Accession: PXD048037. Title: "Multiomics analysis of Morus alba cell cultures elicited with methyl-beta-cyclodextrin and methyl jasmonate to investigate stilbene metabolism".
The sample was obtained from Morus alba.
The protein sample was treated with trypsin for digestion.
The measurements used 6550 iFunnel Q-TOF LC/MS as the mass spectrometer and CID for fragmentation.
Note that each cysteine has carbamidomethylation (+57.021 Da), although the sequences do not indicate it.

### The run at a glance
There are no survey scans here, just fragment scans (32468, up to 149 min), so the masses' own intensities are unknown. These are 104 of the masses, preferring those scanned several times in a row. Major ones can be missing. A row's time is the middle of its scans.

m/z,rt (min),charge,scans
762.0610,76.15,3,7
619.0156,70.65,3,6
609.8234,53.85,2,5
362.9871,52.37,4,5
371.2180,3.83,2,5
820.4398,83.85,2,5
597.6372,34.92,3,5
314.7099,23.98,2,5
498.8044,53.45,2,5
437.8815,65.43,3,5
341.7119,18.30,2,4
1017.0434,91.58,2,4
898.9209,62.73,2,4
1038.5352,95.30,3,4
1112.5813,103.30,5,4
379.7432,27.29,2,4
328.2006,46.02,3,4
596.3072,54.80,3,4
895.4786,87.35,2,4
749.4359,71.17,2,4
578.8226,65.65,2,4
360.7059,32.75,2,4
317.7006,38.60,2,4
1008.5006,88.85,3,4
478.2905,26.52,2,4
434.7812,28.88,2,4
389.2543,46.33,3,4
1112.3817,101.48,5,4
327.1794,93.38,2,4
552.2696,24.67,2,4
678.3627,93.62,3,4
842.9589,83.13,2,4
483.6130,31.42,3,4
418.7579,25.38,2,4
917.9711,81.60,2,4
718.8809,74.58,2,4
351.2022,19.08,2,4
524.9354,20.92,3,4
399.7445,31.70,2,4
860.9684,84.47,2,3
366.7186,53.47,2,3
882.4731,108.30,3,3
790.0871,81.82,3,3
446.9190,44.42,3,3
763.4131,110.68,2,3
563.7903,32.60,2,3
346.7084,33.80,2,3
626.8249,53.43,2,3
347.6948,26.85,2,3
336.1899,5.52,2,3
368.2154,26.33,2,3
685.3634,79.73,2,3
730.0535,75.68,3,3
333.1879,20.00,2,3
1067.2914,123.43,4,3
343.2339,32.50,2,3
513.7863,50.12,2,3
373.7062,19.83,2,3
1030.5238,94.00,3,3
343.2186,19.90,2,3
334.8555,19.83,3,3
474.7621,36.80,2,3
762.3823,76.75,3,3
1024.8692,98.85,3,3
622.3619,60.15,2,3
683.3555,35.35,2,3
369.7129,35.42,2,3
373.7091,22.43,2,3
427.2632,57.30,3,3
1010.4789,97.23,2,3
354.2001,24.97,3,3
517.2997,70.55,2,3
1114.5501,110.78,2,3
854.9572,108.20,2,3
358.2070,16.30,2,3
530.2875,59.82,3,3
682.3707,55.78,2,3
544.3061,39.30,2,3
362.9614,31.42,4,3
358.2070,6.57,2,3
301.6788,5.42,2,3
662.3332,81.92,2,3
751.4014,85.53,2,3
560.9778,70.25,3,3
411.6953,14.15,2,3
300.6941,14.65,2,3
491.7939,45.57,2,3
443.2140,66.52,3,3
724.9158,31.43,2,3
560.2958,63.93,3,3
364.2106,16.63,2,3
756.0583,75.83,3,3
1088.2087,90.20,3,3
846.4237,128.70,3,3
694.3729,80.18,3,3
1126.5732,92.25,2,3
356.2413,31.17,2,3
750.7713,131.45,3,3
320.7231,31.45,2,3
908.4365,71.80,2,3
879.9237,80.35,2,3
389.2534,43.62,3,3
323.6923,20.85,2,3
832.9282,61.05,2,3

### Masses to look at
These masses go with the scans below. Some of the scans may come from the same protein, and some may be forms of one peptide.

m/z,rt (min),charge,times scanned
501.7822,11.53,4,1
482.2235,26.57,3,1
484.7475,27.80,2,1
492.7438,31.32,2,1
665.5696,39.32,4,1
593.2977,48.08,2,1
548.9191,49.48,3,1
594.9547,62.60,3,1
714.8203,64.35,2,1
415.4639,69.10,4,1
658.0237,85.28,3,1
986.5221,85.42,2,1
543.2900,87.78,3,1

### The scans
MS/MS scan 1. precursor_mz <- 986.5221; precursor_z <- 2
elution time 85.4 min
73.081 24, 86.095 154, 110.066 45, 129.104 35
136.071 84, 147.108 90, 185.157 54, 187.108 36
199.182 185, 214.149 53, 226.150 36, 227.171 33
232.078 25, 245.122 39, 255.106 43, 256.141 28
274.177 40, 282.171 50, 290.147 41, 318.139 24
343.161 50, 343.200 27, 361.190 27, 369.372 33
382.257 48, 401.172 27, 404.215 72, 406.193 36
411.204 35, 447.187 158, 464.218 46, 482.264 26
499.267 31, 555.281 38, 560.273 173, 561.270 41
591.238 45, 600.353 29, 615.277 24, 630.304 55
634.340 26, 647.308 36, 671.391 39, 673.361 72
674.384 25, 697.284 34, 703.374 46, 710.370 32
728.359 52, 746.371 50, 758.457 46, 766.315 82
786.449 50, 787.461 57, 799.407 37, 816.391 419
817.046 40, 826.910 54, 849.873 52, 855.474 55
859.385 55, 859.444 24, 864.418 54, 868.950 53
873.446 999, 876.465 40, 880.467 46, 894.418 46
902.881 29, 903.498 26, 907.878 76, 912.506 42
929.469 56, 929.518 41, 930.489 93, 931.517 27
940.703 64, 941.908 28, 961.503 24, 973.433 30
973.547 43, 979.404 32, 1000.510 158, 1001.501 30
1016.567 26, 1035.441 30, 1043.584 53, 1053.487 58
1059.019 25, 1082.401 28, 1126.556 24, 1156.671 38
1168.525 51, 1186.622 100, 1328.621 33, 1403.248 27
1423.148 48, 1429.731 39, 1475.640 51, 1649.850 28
Hits:
  IIPGYEISVAIPWEGEAK [probable, 90%]
Protein: Activator of 90 kDa heat shock protein ATPase-1-like protein (L484_028032, W9SFX3, Morus notabilis)
What each peak is: 873.446 y16++; 816.391 y7; 199.182 a2; 560.273 int PGYEI; 1000.510 y9; 447.187 int PGYE; 86.095 immonium L/I; 1186.622 y11; 404.215 y4; 673.361 b6; 929.469 y8; 855.474 b8-H2O; 1043.584 b10; 786.449 b7; 1156.671 b11; 647.308 int PGYEIS; 129.104 y1-H2O

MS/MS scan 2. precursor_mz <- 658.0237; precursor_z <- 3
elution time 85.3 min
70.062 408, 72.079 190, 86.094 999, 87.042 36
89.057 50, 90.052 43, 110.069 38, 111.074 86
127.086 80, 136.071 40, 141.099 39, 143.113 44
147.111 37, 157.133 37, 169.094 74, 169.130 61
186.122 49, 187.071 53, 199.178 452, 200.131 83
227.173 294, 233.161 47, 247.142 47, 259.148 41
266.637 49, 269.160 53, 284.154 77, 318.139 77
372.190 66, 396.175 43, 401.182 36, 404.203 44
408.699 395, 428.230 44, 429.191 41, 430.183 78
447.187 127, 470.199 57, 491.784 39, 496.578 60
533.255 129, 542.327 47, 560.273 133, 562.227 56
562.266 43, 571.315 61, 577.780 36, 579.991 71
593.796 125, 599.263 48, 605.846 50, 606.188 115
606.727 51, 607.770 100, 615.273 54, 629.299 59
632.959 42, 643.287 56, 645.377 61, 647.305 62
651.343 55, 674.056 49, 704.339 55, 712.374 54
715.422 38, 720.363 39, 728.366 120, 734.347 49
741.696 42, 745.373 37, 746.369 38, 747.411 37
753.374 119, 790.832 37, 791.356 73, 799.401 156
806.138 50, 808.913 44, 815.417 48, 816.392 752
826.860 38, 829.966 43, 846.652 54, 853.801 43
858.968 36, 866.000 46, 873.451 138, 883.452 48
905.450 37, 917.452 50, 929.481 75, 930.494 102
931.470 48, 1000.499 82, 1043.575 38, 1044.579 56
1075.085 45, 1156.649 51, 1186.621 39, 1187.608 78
Same neutral mass as scan 1, at another charge and at about the same time. Recurring here: scan 1's b10, b11, y7, y8, y9, y11 and y16++.
Hits:
  IIPGYEISVAIPWEGEAK [probable, 90%]
Protein: Activator of 90 kDa heat shock protein ATPase-1-like protein (L484_028032, W9SFX3, Morus notabilis)
What each peak is: 86.094 immonium L/I; 816.392 y7; 199.178 a2; 408.699 y7++; 227.173 b2; 72.079 immonium V; 873.451 y16++; 560.273 int PGYEI; 533.255 y5; 447.187 int PGYE; 1000.499 y9; 929.481 y8; 647.305 int PGYEIS; 470.199 int PWEG; 187.071 int EG; 1156.649 b11; 1186.621 y11; 1043.575 b10; 147.111 y1

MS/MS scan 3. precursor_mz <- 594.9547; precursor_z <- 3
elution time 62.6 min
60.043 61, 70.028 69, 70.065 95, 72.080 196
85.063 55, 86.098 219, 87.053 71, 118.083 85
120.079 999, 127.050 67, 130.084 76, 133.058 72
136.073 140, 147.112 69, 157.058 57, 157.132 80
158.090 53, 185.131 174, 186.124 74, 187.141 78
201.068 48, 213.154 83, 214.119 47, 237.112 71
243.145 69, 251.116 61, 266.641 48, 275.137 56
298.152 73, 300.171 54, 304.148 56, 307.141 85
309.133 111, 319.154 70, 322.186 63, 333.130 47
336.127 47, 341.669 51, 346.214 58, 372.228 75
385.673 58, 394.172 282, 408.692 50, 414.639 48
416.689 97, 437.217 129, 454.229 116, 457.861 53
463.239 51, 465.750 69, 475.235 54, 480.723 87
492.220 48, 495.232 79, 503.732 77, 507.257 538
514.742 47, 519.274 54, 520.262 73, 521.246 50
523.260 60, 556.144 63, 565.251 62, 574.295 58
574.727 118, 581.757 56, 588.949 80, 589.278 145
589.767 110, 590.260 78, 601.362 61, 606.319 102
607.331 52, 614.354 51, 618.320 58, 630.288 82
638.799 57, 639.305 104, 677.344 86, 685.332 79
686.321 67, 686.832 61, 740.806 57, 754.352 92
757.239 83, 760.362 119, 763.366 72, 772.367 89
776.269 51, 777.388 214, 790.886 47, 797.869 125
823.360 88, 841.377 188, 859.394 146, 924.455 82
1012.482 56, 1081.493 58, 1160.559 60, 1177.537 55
Hits:
  ALHDTFSSFGNVLSCK [confident, 99%]
Protein: Polyadenylate-binding protein (L484_002253, W9SEC5, Morus notabilis)
What each peak is: 120.079 immonium F; 507.257 y4; 394.172 y3; 86.098 immonium L/I; 777.388 y7; 72.080 immonium V; 841.377 b8-H2O; 185.131 b2; 859.394 b8; 589.278 b11++; 437.217 b4; 760.362 y7-NH3; 454.229 y8-NH3++; 606.319 y5; 754.352 b7-H2O; 772.367 b7; 307.141 y2; 630.288 b12-NH3++; 924.455 y8; 157.132 a2; 588.949 precursor-H2O+++; 685.332 b6; 503.732 b9++; 186.124 int NV-CO; 147.112 y1; 322.186 b3; 60.043 immonium S; 686.832 b13-NH3++; 1081.493 y10-NH3; 638.799 b12++; 1177.537 b11; 214.119 int NV

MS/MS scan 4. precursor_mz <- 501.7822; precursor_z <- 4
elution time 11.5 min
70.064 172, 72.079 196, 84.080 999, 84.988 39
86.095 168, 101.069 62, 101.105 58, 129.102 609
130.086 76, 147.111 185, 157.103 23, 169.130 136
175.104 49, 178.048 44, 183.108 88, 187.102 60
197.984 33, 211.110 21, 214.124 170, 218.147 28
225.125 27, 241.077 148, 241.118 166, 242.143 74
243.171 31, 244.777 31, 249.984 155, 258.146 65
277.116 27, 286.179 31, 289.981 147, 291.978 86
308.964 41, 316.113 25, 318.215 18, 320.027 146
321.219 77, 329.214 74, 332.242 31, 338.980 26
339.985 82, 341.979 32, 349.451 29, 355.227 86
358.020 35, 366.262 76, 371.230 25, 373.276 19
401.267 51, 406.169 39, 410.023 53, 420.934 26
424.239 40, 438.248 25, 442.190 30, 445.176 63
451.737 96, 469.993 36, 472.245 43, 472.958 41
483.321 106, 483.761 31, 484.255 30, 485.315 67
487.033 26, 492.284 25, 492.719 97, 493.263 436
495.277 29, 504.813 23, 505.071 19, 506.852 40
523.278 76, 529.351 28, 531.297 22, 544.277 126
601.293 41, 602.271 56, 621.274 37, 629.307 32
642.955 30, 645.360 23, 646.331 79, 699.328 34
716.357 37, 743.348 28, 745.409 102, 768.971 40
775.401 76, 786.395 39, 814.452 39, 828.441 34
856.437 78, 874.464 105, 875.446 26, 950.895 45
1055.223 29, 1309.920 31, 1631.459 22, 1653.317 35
Hits: no peptide assigned

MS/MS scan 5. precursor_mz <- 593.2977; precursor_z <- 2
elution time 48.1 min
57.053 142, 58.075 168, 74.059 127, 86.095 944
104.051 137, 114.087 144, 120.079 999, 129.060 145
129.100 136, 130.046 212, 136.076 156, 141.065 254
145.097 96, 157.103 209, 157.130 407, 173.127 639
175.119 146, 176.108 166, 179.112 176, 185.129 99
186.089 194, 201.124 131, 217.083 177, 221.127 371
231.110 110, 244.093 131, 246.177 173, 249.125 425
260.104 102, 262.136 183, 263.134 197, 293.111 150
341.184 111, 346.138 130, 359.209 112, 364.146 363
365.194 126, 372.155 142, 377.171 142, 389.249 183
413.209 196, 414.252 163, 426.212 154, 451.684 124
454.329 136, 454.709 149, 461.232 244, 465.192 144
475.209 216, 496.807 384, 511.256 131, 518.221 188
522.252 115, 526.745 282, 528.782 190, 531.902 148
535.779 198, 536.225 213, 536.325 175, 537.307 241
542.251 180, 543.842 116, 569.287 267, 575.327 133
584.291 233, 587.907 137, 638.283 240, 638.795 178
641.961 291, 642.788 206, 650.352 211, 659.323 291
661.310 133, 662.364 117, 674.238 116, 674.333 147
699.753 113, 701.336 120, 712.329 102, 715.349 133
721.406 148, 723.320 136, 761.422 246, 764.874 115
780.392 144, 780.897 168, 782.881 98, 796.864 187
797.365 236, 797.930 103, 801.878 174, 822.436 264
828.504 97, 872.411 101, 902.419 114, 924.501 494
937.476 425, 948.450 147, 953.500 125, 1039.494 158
Hits:
  FTDTANFTLR [confident, 99%]
Protein: Ubiquitin thioesterase OTU (L484_017845, W9RC43, Morus notabilis)
What each peak is: 120.079 immonium F; 86.095 immonium L/I; 249.125 b2; 937.476 y8; 221.127 a2; 364.146 b3; 822.436 y7; 584.291 precursor-H2O++; 536.225 b5; 650.352 y5; 518.221 b5-H2O; 389.249 y3; 536.325 y4; 721.406 y6; 175.119 y1; 465.192 b4; 511.256 y9-NH3++; 346.138 b3-H2O; 74.059 immonium T; 231.110 b2-H2O

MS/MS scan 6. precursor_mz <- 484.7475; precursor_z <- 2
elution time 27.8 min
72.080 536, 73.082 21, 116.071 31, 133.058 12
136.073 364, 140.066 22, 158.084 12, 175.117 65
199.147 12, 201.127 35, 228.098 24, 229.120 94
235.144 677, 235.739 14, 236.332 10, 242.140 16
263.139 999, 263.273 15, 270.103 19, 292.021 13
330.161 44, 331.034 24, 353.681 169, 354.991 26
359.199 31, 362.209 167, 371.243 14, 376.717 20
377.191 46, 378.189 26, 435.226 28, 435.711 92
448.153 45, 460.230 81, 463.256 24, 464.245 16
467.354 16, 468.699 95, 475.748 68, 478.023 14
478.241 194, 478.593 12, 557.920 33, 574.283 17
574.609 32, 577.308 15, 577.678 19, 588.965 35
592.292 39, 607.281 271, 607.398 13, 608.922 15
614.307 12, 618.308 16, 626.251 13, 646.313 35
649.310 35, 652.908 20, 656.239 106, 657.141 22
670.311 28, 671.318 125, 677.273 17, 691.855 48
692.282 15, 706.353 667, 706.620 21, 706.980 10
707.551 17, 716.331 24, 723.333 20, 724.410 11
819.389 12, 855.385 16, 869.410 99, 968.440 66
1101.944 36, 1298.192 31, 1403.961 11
Hits:
  VYVETMAR [confident, 99%]
Protein: Activator of 90 kDa heat shock protein ATPase-1-like protein (L484_028032, W9SFX3, Morus notabilis)
What each peak is: 263.139 b2; 235.144 a2; 706.353 y6; 72.080 immonium V; 136.073 immonium Y; 607.281 y5; 478.241 y4; 353.681 y6++; 362.209 b3; 869.410 y7; 460.230 y4-H2O; 475.748 precursor-H2O++; 175.117 y1; 377.191 y3; 330.161 int VET; 592.292 b5; 73.082 immonium V isotope; 723.333 b6; 574.283 b5-H2O

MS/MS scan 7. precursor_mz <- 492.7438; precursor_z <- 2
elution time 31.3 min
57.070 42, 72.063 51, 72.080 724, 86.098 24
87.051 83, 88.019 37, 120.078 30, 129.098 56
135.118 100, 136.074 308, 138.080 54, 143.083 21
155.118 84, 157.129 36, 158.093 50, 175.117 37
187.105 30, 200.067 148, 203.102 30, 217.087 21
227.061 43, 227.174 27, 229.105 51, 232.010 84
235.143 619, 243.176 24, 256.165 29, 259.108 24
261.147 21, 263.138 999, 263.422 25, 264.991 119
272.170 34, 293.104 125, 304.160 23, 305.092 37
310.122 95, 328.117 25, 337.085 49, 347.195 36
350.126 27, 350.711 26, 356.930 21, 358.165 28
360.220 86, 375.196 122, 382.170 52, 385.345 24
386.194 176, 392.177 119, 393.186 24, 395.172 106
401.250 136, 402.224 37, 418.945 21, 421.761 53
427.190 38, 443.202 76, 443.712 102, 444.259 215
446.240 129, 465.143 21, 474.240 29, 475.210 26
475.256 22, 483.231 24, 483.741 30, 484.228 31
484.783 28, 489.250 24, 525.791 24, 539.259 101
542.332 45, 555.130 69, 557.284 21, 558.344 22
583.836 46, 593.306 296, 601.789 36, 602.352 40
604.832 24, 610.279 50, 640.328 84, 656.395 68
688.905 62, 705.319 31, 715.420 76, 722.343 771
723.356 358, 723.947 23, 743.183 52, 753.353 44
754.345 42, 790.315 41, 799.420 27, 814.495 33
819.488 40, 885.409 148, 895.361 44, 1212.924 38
Relative to scan 6, the neutral mass is about 15.99 Da heavier. Shared peaks include scan 6's b2 and y1. Shifted by that mass: that scan's y3 to 393.186, y6 to 722.343, y7 to 885.409.
Hits:
  VYVETM(+15.99)AR [possible, 50%]
  VYEVTM(+15.99)AR [unlikely, 25%]
  other [unlikely, 25%]
Two adjacent residues could be the other way round.
Protein: Activator of 90 kDa heat shock protein ATPase-1-like protein (L484_028032, W9SFX3, Morus notabilis), if the peptide is right
What each peak is, taking the likeliest candidate: 263.138 b2; 722.343 y6; 72.080 immonium V; 235.143 a2; 136.074 immonium Y; 885.409 y7; 392.177 int YVE; 443.202 y7++; 158.093 y1-NH3; 175.117 y1; 484.228 precursor-NH3++; 705.319 y6-NH3; 483.741 precursor-H2O++; 393.186 y3

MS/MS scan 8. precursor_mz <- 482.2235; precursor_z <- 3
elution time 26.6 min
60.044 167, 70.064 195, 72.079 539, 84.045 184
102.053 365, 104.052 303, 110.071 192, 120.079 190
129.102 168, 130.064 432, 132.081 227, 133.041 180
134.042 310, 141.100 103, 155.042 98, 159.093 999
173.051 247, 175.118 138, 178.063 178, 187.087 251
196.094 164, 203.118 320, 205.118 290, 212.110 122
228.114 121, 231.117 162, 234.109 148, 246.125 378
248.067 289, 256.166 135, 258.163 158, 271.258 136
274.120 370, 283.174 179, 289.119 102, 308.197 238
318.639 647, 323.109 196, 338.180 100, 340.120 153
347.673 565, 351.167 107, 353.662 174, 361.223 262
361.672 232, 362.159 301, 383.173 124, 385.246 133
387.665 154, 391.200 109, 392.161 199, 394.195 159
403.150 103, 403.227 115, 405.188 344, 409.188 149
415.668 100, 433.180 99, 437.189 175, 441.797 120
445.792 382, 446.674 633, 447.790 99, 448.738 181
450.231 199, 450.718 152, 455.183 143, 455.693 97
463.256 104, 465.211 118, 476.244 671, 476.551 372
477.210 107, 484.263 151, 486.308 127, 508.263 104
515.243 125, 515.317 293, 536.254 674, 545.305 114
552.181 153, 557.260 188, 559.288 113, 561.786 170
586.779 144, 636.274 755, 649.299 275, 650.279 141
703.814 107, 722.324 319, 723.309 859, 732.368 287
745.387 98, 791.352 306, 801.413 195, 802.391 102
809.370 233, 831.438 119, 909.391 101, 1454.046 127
Hits:
  GHNGAVWSCDVSR [probable, 90%]
Protein: Eukaryotic translation initiation factor 3 subunit I (L484_004610, W9SJS4, Morus notabilis)
What each peak is: 159.093 immonium W; 723.309 y6; 636.274 y5; 536.254 b6; 476.244 y4; 318.639 y5++; 72.079 immonium V; 476.551 precursor-NH3+++; 405.188 b8++; 722.324 b7; 791.352 b8-H2O; 362.159 y6++; 361.223 y3; 809.370 b8; 361.672 b7++; 110.071 immonium H; 437.189 b5; 60.044 immonium S; 175.118 y1; 508.263 a6; 909.391 y7

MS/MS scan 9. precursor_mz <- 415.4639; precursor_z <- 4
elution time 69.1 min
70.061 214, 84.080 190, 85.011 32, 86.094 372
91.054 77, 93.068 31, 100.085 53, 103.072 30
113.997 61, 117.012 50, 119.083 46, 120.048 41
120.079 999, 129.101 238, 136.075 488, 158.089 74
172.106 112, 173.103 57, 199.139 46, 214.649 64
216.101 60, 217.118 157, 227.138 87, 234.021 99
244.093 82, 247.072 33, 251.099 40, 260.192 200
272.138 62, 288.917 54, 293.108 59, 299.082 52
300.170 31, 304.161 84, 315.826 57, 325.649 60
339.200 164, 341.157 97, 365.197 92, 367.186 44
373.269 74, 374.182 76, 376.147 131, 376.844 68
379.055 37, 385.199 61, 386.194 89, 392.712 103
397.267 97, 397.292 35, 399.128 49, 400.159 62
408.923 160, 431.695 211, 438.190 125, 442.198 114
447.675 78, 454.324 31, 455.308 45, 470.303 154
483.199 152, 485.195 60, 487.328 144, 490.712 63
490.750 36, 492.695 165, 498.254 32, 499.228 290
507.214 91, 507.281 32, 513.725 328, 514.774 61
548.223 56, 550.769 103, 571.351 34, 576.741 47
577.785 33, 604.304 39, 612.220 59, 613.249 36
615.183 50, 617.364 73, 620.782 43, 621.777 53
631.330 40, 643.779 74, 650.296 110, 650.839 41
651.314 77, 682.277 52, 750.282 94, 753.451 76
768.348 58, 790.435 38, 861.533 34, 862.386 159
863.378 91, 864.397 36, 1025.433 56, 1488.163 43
Hits:
  LHHFDPDYFNIKI [confident, 99%]
Protein: Eukaryotic translation initiation factor 3 subunit I (L484_004610, W9SJS4, Morus notabilis)
What each peak is: 120.079 immonium F; 136.075 immonium Y; 86.094 immonium L/I; 431.695 b7++; 260.192 y2; 84.080 immonium K-NH3; 862.386 b7; 470.303 y4-NH3; 487.328 y4; 376.147 int PDY; 650.296 b5; 374.182 b6++; 643.779 b10++; 617.364 y5-NH3; 400.159 int HFD; 1025.433 b8

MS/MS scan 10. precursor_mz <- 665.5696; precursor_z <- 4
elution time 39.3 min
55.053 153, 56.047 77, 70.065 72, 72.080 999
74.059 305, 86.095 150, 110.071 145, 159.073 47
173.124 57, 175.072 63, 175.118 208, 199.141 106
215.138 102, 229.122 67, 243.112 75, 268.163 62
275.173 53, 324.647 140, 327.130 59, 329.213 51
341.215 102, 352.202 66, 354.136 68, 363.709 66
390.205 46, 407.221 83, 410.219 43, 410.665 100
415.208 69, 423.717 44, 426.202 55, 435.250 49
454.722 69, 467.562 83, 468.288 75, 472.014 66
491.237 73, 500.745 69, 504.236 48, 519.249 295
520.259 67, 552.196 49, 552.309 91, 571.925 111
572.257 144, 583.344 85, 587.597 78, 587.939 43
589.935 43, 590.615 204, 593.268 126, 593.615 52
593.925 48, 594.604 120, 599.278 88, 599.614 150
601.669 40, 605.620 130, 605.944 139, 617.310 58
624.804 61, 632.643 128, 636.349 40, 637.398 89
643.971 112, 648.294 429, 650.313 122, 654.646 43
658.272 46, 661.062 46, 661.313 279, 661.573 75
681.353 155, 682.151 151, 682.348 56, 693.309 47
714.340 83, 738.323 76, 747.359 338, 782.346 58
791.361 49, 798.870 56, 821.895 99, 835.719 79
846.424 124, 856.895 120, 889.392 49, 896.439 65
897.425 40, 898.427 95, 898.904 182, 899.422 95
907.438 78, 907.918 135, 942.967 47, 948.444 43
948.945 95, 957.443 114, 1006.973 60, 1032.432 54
Hits:
  LTHTDIPEEDRYGNATVVENTER [probable, 90%]
Protein: Activator of 90 kDa heat shock protein ATPase-1-like protein (L484_028032, W9SFX3, Morus notabilis)
What each peak is: 72.080 immonium V; 648.294 y5; 747.359 y6; 74.059 immonium T; 519.249 y4; 661.313 precursor-NH3++++; 175.118 y1; 898.904 b16-NH3++; 681.353 b6; 86.095 immonium L/I; 110.071 immonium H; 324.647 y5++; 846.424 y7; 856.895 b15++; 199.141 int VV; 215.138 b2; 948.945 b17-NH3++ isotope; 714.340 b19+++; 907.438 b8; 491.237 int RYGN; 70.065 immonium P; 415.208 y7-NH3++; 354.136 int HTD; 661.062 precursor-H2O++++; 423.717 y7++; 948.444 b17-NH3++

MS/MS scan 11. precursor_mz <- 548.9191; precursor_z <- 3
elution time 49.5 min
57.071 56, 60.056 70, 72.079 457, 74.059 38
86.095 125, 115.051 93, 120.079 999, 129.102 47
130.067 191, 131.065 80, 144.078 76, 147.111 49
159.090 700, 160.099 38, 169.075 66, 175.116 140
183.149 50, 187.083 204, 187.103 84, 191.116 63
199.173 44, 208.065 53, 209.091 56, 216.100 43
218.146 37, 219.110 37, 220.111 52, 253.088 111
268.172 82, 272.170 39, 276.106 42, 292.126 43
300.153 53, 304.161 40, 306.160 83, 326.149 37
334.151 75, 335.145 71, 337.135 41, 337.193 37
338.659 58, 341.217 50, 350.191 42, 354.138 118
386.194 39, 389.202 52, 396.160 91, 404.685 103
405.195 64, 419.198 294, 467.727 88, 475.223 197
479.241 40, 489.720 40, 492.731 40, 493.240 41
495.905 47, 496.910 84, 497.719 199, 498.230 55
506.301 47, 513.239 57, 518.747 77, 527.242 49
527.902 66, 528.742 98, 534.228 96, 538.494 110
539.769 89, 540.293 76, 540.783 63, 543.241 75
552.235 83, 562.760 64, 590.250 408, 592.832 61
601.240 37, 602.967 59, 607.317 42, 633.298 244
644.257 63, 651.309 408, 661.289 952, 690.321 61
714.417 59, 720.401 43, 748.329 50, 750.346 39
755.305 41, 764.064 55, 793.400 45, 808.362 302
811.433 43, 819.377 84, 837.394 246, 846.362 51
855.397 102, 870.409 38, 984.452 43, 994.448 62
Hits:
  DHTPTVWFADNGER [confident, 99%]
Protein: Eukaryotic translation initiation factor 3 subunit I (L484_004610, W9SJS4, Morus notabilis)
What each peak is: 120.079 immonium F; 661.289 y6; 159.090 immonium W; 72.079 immonium V; 590.250 y5; 651.309 b6; 808.362 y7; 419.198 b7++; 837.394 b7; 633.298 b6-H2O; 497.719 y8++; 475.223 y4; 175.116 y1; 354.138 b3; 253.088 b2; 404.685 y7++; 534.228 b5-H2O; 819.377 b7-H2O; 552.235 b5; 543.241 precursor-NH3+++; 644.257 y6-NH3; 994.448 y8; 300.153 int TPT; 984.452 b8; 492.731 b8++; 304.161 y2; 74.059 immonium T; 326.149 a3

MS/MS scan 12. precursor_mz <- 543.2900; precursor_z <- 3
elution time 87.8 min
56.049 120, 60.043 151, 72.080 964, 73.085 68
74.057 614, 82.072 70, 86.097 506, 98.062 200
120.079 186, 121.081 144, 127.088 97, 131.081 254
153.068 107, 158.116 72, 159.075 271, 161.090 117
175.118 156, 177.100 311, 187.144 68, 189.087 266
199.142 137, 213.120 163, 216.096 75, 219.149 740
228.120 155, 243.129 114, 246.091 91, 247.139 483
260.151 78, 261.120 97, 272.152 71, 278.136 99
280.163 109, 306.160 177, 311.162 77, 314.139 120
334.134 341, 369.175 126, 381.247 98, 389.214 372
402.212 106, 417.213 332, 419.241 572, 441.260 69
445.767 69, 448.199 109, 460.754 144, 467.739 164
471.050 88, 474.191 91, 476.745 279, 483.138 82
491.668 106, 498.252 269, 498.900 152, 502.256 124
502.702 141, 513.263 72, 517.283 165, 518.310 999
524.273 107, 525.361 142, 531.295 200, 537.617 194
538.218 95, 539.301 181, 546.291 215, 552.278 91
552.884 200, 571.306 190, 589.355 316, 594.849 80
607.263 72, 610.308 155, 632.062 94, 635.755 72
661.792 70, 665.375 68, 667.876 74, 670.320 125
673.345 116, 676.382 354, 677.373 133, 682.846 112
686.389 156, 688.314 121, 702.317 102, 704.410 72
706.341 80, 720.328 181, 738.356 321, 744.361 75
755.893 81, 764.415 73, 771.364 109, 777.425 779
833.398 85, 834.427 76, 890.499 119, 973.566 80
Hits:
  VFGEFGTITSAVLMR [confident, 99%]
Protein: Polyadenylate-binding protein (L484_002253, W9SEC5, Morus notabilis)
What each peak is: 518.310 y4; 72.080 immonium V; 777.425 y7; 219.149 a2; 419.241 y3; 86.097 immonium L/I; 389.214 y7++; 676.382 y6; 738.356 b7; 589.355 y5; 537.617 precursor-NH3+++; 120.079 immonium F; 720.328 b7-H2O; 306.160 y2; 175.118 y1; 60.043 immonium S; 890.499 y8; 682.846 y13-NH3++; 402.212 y3-NH3; 755.893 y14-H2O++; 973.566 y9-H2O; 445.767 y8++

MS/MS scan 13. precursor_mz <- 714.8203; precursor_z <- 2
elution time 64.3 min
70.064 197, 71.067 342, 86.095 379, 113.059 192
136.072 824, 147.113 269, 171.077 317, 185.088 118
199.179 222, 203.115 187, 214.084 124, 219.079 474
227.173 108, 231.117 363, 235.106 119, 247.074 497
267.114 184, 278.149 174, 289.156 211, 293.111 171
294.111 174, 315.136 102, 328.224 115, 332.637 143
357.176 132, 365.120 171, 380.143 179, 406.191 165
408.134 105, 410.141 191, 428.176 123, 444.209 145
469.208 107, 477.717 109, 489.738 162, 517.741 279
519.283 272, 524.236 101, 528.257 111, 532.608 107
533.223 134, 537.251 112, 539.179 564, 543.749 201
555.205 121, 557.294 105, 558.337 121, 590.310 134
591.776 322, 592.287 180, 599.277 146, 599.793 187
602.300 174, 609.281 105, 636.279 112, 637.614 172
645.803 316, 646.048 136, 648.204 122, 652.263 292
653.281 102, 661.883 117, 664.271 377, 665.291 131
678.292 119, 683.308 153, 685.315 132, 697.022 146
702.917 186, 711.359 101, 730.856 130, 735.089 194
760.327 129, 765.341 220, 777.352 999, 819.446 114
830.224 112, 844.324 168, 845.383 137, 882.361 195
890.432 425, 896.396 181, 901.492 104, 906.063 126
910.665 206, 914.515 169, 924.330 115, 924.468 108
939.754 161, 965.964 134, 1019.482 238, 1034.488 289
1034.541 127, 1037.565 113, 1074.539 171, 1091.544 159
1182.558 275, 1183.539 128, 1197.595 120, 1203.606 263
Hits:
  DMYEILMDENR [probable, 90%]
Protein: Activator of 90 kDa heat shock protein ATPase-1-like protein (L484_028032, W9SFX3, Morus notabilis)
What each peak is: 777.352 y6; 539.179 b4; 247.074 b2; 219.079 a2; 890.432 y7; 86.095 immonium L/I; 664.271 y5; 591.776 y9++; 652.263 b5; 1182.558 y9; 519.283 int YEIL; 1019.482 y8; 765.341 b6; 289.156 y2; 410.141 b3; 896.396 b7; 332.637 y5++; 533.223 y4; 760.327 y6-NH3

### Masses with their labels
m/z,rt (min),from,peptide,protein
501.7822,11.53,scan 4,unlabelled,-
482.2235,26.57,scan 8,GHNGAVWSCDVSR,Eukaryotic translation initiation factor 3 subunit I (W9SJS4)
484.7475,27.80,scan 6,VYVETMAR,Activator of 90 kDa heat shock protein ATPase-1-like protein (W9SFX3)
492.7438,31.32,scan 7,VYVETM(+15.99)AR (uncertain),"Activator of 90 kDa heat shock protein ATPase-1-like protein (W9SFX3), if the peptide is right"
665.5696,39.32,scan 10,LTHTDIPEEDRYGNATVVENTER,Activator of 90 kDa heat shock protein ATPase-1-like protein (W9SFX3)
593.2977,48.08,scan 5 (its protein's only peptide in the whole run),FTDTANFTLR,Ubiquitin thioesterase OTU (W9RC43) (rests on one peptide)
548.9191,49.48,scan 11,DHTPTVWFADNGER,Eukaryotic translation initiation factor 3 subunit I (W9SJS4)
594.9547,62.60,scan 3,ALHDTFSSFGNVLSCK,Polyadenylate-binding protein (W9SEC5)
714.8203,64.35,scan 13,DMYEILMDENR,Activator of 90 kDa heat shock protein ATPase-1-like protein (W9SFX3)
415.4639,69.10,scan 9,LHHFDPDYFNIKI,Eukaryotic translation initiation factor 3 subunit I (W9SJS4)
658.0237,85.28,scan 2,IIPGYEISVAIPWEGEAK,Activator of 90 kDa heat shock protein ATPase-1-like protein (W9SFX3)
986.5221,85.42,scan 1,IIPGYEISVAIPWEGEAK,Activator of 90 kDa heat shock protein ATPase-1-like protein (W9SFX3)
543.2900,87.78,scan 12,VFGEFGTITSAVLMR,Polyadenylate-binding protein (W9SEC5)

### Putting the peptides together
- Scans 1, 2, 6, 10 and 13: 4 peptides of Activator of 90 kDa heat shock protein ATPase-1-like protein (L484_028032, W9SFX3, Morus notabilis). These scans cover residues 79-96, 158-165, 230-240 and 312-334 of its 352 residues. Scan 7 may belong here too.
- Scans 3 and 12: 2 peptides of Polyadenylate-binding protein (L484_002253, W9SEC5, Morus notabilis). These scans cover residues 131-146 and 226-240 of its 639 residues.
- Scans 8, 9 and 11: 3 peptides of Eukaryotic translation initiation factor 3 subunit I (L484_004610, W9SJS4, Morus notabilis). These scans cover residues 134-147, 153-165 and 417-429 of its 429 residues.